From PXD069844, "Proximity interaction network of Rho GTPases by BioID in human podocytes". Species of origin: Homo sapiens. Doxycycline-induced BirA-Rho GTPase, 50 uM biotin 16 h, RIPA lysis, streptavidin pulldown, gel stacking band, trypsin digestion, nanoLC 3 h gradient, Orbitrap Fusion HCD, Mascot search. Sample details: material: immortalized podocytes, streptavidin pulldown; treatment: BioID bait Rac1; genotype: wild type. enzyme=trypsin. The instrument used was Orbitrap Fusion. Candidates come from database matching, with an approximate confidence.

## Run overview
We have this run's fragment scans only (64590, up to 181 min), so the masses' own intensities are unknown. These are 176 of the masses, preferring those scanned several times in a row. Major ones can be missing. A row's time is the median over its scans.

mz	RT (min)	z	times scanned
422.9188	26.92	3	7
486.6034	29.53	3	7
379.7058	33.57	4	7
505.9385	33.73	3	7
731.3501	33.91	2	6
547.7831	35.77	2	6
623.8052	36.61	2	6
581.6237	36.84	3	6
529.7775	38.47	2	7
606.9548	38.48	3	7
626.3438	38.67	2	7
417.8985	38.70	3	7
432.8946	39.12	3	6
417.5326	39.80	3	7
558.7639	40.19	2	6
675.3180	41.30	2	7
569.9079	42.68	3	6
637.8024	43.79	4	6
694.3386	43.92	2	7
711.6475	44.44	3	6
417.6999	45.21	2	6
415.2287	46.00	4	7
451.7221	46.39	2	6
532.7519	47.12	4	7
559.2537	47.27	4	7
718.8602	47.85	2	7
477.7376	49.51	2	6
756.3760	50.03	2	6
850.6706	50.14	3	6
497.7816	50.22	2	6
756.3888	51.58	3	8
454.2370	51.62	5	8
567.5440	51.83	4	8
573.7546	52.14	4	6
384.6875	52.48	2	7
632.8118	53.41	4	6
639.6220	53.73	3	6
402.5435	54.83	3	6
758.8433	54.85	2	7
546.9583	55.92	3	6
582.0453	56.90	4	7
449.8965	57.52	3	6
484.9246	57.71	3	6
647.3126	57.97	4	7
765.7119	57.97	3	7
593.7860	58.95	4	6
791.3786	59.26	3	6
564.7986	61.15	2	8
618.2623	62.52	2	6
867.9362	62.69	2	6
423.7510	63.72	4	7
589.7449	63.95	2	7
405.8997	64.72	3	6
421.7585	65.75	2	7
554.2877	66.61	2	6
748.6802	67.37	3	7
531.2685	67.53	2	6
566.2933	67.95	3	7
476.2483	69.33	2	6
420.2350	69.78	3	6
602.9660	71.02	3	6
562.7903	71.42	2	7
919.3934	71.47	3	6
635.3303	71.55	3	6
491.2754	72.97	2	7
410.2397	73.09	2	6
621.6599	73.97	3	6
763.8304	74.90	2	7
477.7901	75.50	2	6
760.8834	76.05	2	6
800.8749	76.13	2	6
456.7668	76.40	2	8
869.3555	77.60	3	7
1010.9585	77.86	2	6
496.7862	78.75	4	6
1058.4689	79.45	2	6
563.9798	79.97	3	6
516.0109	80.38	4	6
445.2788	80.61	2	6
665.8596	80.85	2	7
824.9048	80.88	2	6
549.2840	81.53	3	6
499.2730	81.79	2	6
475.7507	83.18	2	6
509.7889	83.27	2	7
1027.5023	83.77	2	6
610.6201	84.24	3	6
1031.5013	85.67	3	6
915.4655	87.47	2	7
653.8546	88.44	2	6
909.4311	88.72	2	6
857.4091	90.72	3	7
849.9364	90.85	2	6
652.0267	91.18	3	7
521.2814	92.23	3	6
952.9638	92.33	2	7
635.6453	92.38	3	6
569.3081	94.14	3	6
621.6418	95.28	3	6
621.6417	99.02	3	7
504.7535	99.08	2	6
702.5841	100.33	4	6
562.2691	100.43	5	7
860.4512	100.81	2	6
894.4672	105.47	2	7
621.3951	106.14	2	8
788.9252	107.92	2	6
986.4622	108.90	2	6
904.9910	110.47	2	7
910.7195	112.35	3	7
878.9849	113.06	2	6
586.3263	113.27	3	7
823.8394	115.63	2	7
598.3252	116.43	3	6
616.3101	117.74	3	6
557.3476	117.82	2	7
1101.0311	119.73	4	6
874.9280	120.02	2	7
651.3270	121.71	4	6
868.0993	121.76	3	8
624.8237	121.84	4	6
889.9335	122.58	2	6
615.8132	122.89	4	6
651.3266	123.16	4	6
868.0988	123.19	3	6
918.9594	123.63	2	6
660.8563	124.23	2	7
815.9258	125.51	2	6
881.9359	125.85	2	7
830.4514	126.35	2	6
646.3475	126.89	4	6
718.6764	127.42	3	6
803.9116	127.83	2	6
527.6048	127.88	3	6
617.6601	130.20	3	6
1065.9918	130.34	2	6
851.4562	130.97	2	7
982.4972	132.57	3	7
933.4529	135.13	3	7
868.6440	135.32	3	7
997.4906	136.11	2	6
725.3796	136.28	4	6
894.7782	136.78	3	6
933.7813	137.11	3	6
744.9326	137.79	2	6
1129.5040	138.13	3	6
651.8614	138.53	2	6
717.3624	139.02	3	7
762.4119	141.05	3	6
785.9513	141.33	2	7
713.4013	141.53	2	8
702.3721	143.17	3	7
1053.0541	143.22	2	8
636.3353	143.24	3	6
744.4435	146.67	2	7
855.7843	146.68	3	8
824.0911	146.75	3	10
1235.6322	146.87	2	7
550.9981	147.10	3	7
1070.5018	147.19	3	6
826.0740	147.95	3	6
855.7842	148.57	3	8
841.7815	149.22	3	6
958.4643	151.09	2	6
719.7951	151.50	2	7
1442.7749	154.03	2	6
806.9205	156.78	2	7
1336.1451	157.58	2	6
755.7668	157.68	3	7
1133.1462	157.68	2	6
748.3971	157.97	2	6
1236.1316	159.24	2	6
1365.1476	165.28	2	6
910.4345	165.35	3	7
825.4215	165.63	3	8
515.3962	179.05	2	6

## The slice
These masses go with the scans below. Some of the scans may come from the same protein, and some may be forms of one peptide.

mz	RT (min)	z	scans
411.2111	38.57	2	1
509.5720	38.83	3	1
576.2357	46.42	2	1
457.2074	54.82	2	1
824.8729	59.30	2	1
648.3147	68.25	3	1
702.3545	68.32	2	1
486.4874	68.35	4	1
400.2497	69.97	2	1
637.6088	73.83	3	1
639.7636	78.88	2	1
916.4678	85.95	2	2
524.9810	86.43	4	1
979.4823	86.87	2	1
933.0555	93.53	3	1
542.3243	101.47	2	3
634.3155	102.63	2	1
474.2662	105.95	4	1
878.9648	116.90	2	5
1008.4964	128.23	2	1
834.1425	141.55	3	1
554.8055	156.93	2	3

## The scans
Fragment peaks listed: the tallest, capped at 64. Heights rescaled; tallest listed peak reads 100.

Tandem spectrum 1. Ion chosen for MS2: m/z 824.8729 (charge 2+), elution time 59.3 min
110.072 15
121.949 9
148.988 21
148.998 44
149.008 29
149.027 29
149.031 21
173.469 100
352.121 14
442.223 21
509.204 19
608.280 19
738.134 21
Top hit: FNAHGDANTIVC[Carboxymethyl]NSK
P(correct): 0.60
Labelled peaks: 509.20 y4, 608.28 y5, 110.07 H immonium

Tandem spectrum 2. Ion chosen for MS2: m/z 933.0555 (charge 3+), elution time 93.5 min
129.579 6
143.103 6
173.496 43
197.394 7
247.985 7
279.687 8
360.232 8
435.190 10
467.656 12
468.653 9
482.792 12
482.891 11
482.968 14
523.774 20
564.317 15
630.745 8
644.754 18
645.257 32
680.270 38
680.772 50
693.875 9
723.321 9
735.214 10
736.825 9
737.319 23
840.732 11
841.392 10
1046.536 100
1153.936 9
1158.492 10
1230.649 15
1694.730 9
Top hit: unidentified

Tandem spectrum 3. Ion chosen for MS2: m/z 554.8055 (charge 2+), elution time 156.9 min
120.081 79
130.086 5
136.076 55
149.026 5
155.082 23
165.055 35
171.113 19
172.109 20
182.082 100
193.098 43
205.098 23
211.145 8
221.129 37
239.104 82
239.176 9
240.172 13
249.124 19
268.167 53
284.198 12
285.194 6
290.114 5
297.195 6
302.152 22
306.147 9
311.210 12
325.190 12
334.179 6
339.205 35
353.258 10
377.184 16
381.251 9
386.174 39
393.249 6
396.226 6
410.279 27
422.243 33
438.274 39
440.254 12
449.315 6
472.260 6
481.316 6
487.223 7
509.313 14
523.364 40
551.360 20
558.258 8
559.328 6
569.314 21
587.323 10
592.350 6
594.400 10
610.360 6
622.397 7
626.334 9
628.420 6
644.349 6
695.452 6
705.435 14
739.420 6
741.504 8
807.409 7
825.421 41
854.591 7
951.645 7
Top hit: LGLPGLATFGY
P(correct): 0.99
Labelled peaks: 182.08 y1, 239.10 y2, 386.17 y3, 487.22 y4, 558.26 y5, 825.42 y8, 171.11 b2, 284.20 b3, 381.25 b4, 438.27 b5, 551.36 b6, 622.40 b7, 807.41 y8-H2O, 705.44 b8-H2O, 353.26 a4, 410.28 a5, 523.36 a6, 594.40 a7, 155.08 int PG, 205.10 int FG, 211.15 int LP, 221.13 int TF-CO, 249.12 int TF, 268.17 int GLP, 306.15 int TFG, 325.19 int GLPG, 339.21 int PGLA, 377.18 int ATFG, 440.25 int PGLAT, 587.32 int PGLATF, 120.08 F immonium, 136.08 Y immonium

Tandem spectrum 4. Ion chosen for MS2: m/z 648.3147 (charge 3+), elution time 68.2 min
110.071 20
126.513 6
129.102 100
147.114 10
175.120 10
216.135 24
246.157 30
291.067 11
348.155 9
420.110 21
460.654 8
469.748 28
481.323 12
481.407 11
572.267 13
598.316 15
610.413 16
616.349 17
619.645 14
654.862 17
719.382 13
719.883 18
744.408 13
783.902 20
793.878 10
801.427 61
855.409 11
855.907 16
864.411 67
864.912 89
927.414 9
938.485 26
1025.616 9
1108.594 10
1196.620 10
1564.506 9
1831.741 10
Top hit: SKC[Carboxymethyl]EELSGLHGQLQEAR
P(correct): 0.99
Labelled peaks: 175.12 y1, 246.16 y2, 616.35 y5, 744.41 y6, 801.43 y7, 938.49 y8, 469.75 y8++, 1108.59 y10, 598.32 y11++, 654.86 y12++, 719.38 y13++, 783.90 y14++, 864.41 y15++, 216.14 b2, 855.41 y15-H2O++, 855.91 y15-NH3++, 291.07 int C[Carboxymethyl]E, 420.11 int C[Carboxymethyl]EE, 110.07 H immonium, 719.88 y13++ iso1, 864.91 y15++ iso1

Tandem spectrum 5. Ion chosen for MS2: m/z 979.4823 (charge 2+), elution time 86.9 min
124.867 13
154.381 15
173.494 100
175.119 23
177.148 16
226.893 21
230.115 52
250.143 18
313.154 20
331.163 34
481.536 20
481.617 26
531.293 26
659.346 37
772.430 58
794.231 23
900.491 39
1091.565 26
Top hit: TQTLDQENQQLQDQLR
P(correct): 0.90
Labelled peaks: 175.12 y1, 531.29 y4, 659.35 y5, 772.43 y6, 900.49 y7, 230.12 b2, 331.16 b3, 313.15 b3-H2O

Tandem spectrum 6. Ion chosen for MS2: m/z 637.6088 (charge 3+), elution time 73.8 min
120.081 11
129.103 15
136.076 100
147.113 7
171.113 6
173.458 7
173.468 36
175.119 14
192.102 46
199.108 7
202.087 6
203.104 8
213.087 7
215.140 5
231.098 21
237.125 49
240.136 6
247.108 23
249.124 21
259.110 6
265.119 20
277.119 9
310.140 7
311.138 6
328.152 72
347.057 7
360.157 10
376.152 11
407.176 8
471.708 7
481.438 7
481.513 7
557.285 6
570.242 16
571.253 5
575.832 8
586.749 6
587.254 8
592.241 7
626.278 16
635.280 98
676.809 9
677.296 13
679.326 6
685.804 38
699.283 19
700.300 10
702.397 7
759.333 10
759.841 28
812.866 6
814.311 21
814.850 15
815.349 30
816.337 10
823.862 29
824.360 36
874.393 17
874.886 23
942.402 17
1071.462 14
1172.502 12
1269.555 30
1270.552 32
Top hit: YTEFTPTEKDEYAC[Carboxymethyl]R
P(correct): 0.99
Labelled peaks: 175.12 y1, 407.18 y3, 570.24 y4, 699.28 y5, 814.31 y6, 942.40 y7, 471.71 y7++, 1071.46 y8, 1172.50 y9, 586.75 y9++, 1269.56 y10, 635.28 y10++, 685.80 y11++, 759.33 y12++, 823.86 y13++, 874.39 y14++, 265.12 b2, 626.28 y10-H2O++, 676.81 y11-H2O++, 677.30 y11-NH3++, 814.85 y13-H2O++, 815.35 y13-NH3++, 247.11 b2-H2O, 376.15 b3-H2O, 237.13 a2, 171.11 int TP-CO, 199.11 int TP, 203.10 int TE-CO, 213.09 int TE-H2O, 231.10 int TE, 249.12 int FT, 259.11 int EF-H2O, 277.12 int EF, 328.15 int PTE, 120.08 F immonium, 136.08 Y immonium, 587.25 y9++ iso1, 824.36 y13++ iso1, 1270.55 y10 iso1

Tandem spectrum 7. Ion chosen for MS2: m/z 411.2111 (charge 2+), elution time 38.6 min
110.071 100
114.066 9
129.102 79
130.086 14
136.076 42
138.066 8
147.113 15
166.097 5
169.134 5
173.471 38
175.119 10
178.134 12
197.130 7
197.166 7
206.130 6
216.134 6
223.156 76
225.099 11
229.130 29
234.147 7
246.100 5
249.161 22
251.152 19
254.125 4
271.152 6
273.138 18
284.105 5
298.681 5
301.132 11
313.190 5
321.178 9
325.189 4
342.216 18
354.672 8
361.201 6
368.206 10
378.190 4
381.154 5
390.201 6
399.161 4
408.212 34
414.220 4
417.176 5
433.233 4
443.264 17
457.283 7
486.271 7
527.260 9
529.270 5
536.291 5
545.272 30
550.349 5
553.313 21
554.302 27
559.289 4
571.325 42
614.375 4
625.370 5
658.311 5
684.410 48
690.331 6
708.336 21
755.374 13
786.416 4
Top hit: IYHSSSK
P(correct): 0.99
Labelled peaks: 147.11 y1, 234.15 y2, 321.18 y3, 408.21 y4, 545.27 y5, 273.14 y5++, 708.34 y6, 354.67 y6++, 414.22 b3, 129.10 y1-H2O, 130.09 y1-NH3, 216.13 y2-H2O, 390.20 y4-H2O, 527.26 y5-H2O, 690.33 y6-H2O, 249.16 a2, 110.07 H immonium, 136.08 Y immonium

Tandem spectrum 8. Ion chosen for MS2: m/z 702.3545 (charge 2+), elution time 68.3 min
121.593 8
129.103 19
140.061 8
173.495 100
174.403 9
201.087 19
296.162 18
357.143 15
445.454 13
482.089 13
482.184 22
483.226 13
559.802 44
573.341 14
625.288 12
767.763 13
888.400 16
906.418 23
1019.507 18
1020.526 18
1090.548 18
Top hit: EALALEENATSQK
P(correct): 0.90
Labelled peaks: 906.42 y8, 1019.51 y9, 1090.55 y10, 201.09 b2, 129.10 y1-H2O, 888.40 y8-H2O, 296.16 b3-H2O

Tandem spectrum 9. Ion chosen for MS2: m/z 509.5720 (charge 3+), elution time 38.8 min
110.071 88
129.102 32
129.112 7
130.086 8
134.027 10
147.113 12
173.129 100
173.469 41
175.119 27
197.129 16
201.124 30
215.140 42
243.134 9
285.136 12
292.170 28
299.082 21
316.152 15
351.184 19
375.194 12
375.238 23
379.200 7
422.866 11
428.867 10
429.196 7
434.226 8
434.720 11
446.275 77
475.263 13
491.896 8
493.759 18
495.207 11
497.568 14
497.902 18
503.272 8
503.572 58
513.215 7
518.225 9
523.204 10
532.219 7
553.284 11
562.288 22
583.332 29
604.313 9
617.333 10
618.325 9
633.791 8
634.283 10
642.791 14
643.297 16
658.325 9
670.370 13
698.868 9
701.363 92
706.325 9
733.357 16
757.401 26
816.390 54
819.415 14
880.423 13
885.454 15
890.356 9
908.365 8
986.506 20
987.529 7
Top hit: ELC[Carboxymethyl]HTQSSHASLR
P(correct): 0.99
Labelled peaks: 175.12 y1, 375.24 y3, 446.28 y4, 583.33 y5, 292.17 y5++, 670.37 y6, 757.40 y7, 379.20 y7++, 885.45 y8, 986.51 y9, 493.76 y9++, 562.29 y10++, 375.19 y10+++, 642.79 y11++, 428.87 y11+++, 243.13 b2, 434.23 y8-H2O++, 434.72 y8-NH3++, 553.28 y10-H2O++, 633.79 y11-H2O++, 634.28 y11-NH3++, 523.20 b4-H2O, 532.22 b9-H2O++, 215.14 a2, 503.57 parent-H2O+++, 299.08 int C[Carboxymethyl]H, 513.22 int LC[Carboxymethyl]HT, 110.07 H immonium
Likely also present: TVDPETQAR, 2+, precursor 508.75. Ions: 201.12 b2, 316.15 b3, 475.26 y4, 643.30 b6, 701.36 y6, 816.39 y7

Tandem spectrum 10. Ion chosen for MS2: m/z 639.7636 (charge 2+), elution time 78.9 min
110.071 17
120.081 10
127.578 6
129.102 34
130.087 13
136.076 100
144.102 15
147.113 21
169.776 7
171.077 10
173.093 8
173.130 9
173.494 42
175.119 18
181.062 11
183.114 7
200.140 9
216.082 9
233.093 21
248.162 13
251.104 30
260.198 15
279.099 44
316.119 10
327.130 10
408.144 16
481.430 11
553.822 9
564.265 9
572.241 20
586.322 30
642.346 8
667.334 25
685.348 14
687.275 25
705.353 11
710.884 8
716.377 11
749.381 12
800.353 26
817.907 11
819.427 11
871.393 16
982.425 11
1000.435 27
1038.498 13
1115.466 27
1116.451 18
Top hit: YDEAIDC[Carboxymethyl]YTK
P(correct): 0.99
Labelled peaks: 147.11 y1, 248.16 y2, 572.24 y4, 687.28 y5, 800.35 y6, 871.39 y7, 1000.44 y8, 1115.47 y9, 279.10 b2, 408.14 b3, 129.10 y1-H2O, 130.09 y1-NH3, 982.43 y8-H2O, 251.10 a2, 136.08 Y immonium

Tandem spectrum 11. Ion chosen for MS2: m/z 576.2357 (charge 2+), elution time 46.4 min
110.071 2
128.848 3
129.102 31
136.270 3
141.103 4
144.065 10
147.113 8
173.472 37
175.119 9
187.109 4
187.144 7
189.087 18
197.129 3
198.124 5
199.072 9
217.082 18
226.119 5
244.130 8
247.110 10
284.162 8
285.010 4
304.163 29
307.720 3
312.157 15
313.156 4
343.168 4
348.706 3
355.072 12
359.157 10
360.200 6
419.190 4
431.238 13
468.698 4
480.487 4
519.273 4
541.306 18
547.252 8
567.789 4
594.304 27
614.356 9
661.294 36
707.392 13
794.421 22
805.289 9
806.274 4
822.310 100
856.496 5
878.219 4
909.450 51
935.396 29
Top hit: DTIC[Carboxymethyl]NQDER
P(correct): 0.99
Labelled peaks: 175.12 y1, 304.16 y2, 419.19 y3, 547.25 y4, 661.29 y5, 822.31 y6, 935.40 y7, 217.08 b2, 805.29 y6-NH3, 199.07 b2-H2O, 312.16 b3-H2O, 189.09 a2

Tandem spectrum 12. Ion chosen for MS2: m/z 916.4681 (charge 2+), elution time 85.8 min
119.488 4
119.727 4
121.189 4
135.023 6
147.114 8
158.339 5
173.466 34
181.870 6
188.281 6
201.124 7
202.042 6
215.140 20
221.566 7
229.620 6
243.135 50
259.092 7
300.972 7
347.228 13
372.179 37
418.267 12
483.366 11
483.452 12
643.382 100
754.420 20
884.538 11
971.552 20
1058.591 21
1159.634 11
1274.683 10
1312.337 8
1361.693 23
Top hit: IEEVSDTSSLQPQASLK
P(correct): 0.99
Labelled peaks: 147.11 y1, 347.23 y3, 418.27 y4, 643.38 y6, 971.55 y9, 1058.59 y10, 1159.63 y11, 1274.68 y12, 1361.69 y13, 243.14 b2, 372.18 b3, 754.42 y7-NH3, 215.14 a2, 201.12 int SL, 259.09 int EE

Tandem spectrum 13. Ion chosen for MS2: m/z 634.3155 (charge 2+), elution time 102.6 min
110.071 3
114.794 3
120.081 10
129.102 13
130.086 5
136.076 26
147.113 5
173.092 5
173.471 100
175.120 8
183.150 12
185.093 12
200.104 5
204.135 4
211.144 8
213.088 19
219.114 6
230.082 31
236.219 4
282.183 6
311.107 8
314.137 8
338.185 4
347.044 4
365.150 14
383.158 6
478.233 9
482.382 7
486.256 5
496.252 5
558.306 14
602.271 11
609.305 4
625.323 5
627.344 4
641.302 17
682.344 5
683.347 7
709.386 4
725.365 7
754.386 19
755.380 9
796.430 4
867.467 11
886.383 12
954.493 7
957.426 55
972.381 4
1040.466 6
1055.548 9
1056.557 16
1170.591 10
Top hit: PDTSIIYLC[Carboxymethyl]GK
P(correct): 0.99
Labelled peaks: 147.11 y1, 204.14 y2, 365.15 y3, 478.23 y4, 641.30 y5, 754.39 y6, 867.47 y7, 954.49 y8, 1055.55 y9, 1170.59 y10, 213.09 b2, 314.14 b3, 627.34 b6, 129.10 y1-H2O, 130.09 y1-NH3, 383.16 b4-H2O, 185.09 a2, 136.08 Y immonium

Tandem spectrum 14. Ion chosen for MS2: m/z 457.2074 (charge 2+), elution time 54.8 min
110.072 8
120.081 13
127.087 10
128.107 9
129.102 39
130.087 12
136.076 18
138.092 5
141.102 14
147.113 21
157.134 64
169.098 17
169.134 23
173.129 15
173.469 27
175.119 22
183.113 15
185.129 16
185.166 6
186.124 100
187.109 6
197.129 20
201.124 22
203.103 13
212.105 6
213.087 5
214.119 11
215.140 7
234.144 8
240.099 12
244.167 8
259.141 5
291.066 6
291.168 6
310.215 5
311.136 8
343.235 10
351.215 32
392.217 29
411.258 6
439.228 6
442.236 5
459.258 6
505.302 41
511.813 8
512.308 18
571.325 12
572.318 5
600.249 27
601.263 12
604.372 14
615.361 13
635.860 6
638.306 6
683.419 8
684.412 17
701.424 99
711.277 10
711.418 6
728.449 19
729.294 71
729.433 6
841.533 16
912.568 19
Top hit: AIEC[Carboxymethyl]YTR
P(correct): 0.95
Labelled peaks: 175.12 y1, 439.23 y3, 600.25 y4, 729.29 y5, 185.13 b2, 259.14 y2-NH3, 711.28 y5-H2O, 157.13 a2, 136.08 Y immonium
Likely also present: NVPVITGSK, 2+, precursor 457.77. Ions: 147.11 y1, 214.12 b2, 234.14 y2, 291.17 y3, 392.22 y4, 505.30 y5, 604.37 y6, 701.42 y7

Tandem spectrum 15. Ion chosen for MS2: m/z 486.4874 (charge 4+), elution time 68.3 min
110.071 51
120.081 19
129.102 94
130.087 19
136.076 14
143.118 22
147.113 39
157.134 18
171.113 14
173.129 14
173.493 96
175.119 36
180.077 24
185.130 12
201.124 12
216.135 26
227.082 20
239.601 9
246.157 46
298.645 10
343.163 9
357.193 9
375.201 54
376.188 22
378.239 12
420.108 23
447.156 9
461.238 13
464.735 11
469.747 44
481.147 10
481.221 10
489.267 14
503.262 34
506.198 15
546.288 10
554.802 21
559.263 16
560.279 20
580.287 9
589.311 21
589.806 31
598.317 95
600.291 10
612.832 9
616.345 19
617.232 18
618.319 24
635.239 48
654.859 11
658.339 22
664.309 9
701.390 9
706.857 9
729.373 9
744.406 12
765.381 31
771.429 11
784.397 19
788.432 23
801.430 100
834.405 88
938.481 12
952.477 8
Same neutral mass as scan 4, in a different charge state and at about the same time. Shared peaks include that scan's y2, y5, y6, y7, y8, y8++, y11++ and y12++.
Top hit: SKC[Carboxymethyl]EELSGLHGQLQEAR
P(correct): 0.99
Labelled peaks: 175.12 y1, 246.16 y2, 375.20 y3, 503.26 y4, 616.35 y5, 744.41 y6, 801.43 y7, 938.48 y8, 469.75 y8++, 554.80 y10++, 598.32 y11++, 654.86 y12++, 464.74 y16++++, 216.14 b2, 506.20 b4, 635.24 b5, 664.31 b12++, 357.19 y3-H2O, 784.40 y7-NH3, 461.24 y8-NH3++, 546.29 y10-NH3++, 589.31 y11-H2O++, 589.81 y11-NH3++, 180.08 b3-H2O++, 617.23 b5-H2O, 143.12 int GL-CO, 171.11 int GL, 173.13 int LS-CO, 201.12 int LS, 420.11 int C[Carboxymethyl]EE, 110.07 H immonium

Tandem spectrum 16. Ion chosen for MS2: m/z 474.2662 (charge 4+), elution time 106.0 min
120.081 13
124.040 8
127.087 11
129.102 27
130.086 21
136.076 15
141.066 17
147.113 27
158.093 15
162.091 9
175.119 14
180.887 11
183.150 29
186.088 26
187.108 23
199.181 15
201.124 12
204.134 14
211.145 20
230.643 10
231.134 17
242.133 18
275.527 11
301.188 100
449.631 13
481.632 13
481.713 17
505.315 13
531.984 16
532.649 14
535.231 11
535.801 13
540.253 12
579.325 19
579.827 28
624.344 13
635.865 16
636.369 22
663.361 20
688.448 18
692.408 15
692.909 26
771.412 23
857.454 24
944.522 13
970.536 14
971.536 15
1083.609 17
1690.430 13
Top hit: NADPILISLK[Carboxymethyl]HGYIPGK
P(correct): 0.70
Labelled peaks: 147.11 y1, 204.13 y2, 301.19 y3, 771.41 y7, 535.80 y9++, 579.33 y10++, 635.87 y11++, 692.41 y12++, 531.98 y14+++, 186.09 b2, 624.34 b6, 129.10 y1-H2O, 130.09 y1-NH3, 187.11 y2-NH3, 158.09 a2, 136.08 Y immonium, 636.37 y11++ iso1

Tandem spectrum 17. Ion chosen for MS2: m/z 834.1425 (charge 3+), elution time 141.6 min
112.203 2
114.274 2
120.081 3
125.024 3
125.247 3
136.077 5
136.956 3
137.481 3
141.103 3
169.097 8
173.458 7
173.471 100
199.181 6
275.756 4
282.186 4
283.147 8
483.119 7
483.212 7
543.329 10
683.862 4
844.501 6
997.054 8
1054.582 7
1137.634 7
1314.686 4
Top hit: LLPALTVLDIHDNQLTSLPSAIR
P(correct): 0.60
Labelled peaks: 543.33 y5, 844.50 y8, 1314.69 y12, 997.05 y18++, 1137.63 y21++, 199.18 a2

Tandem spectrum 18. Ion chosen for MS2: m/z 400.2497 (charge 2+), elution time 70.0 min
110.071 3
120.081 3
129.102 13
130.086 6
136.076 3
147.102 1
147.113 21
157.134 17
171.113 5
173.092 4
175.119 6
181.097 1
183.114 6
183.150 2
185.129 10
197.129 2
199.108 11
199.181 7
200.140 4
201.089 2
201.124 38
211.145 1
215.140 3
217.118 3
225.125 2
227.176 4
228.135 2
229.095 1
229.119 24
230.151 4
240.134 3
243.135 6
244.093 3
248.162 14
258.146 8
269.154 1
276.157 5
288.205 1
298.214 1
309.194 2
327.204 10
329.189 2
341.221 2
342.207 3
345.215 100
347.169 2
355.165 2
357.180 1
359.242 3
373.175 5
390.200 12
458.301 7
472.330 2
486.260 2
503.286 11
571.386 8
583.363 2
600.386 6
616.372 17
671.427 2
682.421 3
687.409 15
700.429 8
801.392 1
Top hit: VELIPTK
P(correct): 0.99
Labelled peaks: 147.11 y1, 248.16 y2, 345.22 y3, 458.30 y4, 571.39 y5, 700.43 y6, 229.12 b2, 342.21 b3, 129.10 y1-H2O, 130.09 y1-NH3, 230.15 y2-H2O, 327.20 y3-H2O, 682.42 y6-H2O, 201.12 a2, 171.11 int PT-CO, 181.10 int PT-H2O, 183.15 int IP-CO, 199.11 int PT, 199.18 int LI-CO, 211.15 int IP, 215.14 int EL-CO, 225.13 int EL-H2O, 227.18 int LI, 243.14 int EL

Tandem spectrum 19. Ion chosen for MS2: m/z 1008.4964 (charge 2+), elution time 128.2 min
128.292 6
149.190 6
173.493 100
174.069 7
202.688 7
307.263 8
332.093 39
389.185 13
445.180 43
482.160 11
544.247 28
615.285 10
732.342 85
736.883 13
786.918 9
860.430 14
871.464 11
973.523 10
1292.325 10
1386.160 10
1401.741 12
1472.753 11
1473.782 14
Top hit: [Acetyl]-AC[Carboxymethyl]GLVASNLNLKPGEC[Carboxymethyl]LR
P(correct): 0.90
Labelled peaks: 732.34 y6, 860.43 y7, 973.52 y8, 1401.74 y12, 1472.75 y13, 736.88 y13++, 871.46 y16++, 332.09 b3, 445.18 b4, 544.25 b5, 615.29 b6

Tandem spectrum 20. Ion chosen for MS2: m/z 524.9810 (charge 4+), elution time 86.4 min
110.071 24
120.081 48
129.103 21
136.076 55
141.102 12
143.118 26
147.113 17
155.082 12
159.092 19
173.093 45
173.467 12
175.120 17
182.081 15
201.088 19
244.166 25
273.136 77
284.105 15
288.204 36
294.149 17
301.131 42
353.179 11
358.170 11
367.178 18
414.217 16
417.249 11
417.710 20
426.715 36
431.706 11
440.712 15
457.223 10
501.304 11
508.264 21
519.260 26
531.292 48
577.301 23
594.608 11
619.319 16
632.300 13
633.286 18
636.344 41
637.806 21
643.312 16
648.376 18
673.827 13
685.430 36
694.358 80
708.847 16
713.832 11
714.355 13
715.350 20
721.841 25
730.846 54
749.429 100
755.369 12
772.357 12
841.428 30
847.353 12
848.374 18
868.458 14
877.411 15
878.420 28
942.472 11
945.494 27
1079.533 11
Top hit: AEDSGEYHC[Carboxymethyl]VYHFVSAPK
P(correct): 0.90
Labelled peaks: 147.11 y1, 244.17 y2, 501.30 y5, 648.38 y6, 594.61 y15+++, 201.09 b2, 129.10 y1-H2O, 173.09 a2, 110.07 H immonium, 120.08 F immonium, 136.08 Y immonium

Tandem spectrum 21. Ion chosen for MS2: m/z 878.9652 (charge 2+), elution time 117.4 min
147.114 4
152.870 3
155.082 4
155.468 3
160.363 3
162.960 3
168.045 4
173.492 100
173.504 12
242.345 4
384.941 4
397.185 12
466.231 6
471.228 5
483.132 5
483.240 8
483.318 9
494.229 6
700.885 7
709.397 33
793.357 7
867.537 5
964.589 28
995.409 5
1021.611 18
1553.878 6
Top hit: [Gln->pyro-Glu]-QLDPGGGQGPPPVTLAAAK
P(correct): 0.90
Labelled peaks: 147.11 y1, 867.54 y9, 964.59 y10, 1021.61 y11, 709.40 y16++, 494.23 b5, 793.36 b9, 700.89 y16-NH3++, 466.23 a5, 397.19 int PGGGQ

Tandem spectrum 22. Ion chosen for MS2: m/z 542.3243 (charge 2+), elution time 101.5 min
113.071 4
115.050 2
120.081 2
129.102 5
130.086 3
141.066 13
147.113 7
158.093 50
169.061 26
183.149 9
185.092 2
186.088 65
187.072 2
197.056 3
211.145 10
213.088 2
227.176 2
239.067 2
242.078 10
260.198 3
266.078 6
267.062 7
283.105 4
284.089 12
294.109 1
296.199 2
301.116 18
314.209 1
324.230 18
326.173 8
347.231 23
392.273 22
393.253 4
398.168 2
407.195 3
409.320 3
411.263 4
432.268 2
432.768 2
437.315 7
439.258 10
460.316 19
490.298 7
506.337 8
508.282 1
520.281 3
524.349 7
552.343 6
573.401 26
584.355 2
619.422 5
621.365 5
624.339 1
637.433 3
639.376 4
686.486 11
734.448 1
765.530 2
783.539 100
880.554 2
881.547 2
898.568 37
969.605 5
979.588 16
Top hit: NADPILISLK
P(correct): 0.99
Labelled peaks: 147.11 y1, 260.20 y2, 347.23 y3, 460.32 y4, 573.40 y5, 686.49 y6, 783.54 y7, 392.27 y7++, 898.57 y8, 969.61 y9, 186.09 b2, 301.12 b3, 398.17 b4, 624.34 b6, 129.10 y1-H2O, 130.09 y1-NH3, 765.53 y7-H2O, 880.55 y8-H2O, 881.55 y8-NH3, 169.06 b2-NH3, 283.11 b3-H2O, 284.09 b3-NH3, 158.09 a2, 183.15 int PI-CO, 185.09 int DP-CO, 187.07 int AD, 211.15 int PI, 213.09 int DP, 227.18 int IL, 296.20 int LIS-H2O, 314.21 int LIS, 324.23 int PIL, 326.17 int DPI, 437.32 int PILI, 439.26 int DPIL, 524.35 int PILIS, 637.43 int PILISL

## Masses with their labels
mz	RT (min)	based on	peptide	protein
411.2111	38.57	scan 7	IYHSSSK	ITGA3
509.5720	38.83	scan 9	ELC[Carboxymethyl]HTQSSHASLR	RRBP1
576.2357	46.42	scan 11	DTIC[Carboxymethyl]NQDER	CORO1C
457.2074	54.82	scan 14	AIEC[Carboxymethyl]YTR	RPAP3
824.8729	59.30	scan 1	FNAHGDANTIVC[Carboxymethyl]NSK (uncertain)	LGALS1, if the peptide is right
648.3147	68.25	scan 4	SKC[Carboxymethyl]EELSGLHGQLQEAR	RRBP1
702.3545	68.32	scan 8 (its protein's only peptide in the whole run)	EALALEENATSQK	ARHGEF40 (rests on one peptide)
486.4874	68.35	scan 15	SKC[Carboxymethyl]EELSGLHGQLQEAR	RRBP1
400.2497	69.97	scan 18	VELIPTK	PTPN14
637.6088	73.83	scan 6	YTEFTPTEKDEYAC[Carboxymethyl]R	B2M
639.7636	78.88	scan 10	YDEAIDC[Carboxymethyl]YTK	RPAP3
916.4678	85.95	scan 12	IEEVSDTSSLQPQASLK	RPAP3
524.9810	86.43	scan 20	AEDSGEYHC[Carboxymethyl]VYHFVSAPK	NPTN
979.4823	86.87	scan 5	TQTLDQENQQLQDQLR	KIFC1
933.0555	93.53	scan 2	unlabelled	-
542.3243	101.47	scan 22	NADPILISLK	CORO1C
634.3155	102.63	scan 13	PDTSIIYLC[Carboxymethyl]GK	CORO1C
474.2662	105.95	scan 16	NADPILISLK[Carboxymethyl]HGYIPGK (uncertain)	CORO1C, if the peptide is right
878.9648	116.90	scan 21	[Gln->pyro-Glu]-QLDPGGGQGPPPVTLAAAK	ITGA3
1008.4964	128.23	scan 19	[Acetyl]-AC[Carboxymethyl]GLVASNLNLKPGEC[Carboxymethyl]LR	LGALS1
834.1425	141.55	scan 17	LLPALTVLDIHDNQLTSLPSAIR (uncertain)	LRRC40, if the peptide is right
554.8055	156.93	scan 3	LGLPGLATFGY	ITGA3

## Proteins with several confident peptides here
- Scans 3, 7 and 21: 3 peptides of Integrin alpha-3 (ITGA3, P26006). These scans cover residues 401-407, 422-432 and 876-894 of its 1051 residues.
- Scans 4, 9 and 15: 2 peptides of Ribosome-binding protein 1 (RRBP1, Q9P2E9). These scans cover residues 890-902 and 931-947 of its 1410 residues.
- Scans 10, 12 and 14: 3 peptides of RNA polymerase II-associated protein 3 (RPAP3, Q9H6T3). These scans cover residues 149-158, 301-307 and 499-515 of its 665 residues.
- Scans 11, 13 and 22: 3 peptides of Coronin-1C (CORO1C, Q9ULV4). These scans cover residues 275-285, 382-391 and 453-461 of its 474 residues. Scan 16 may belong here too.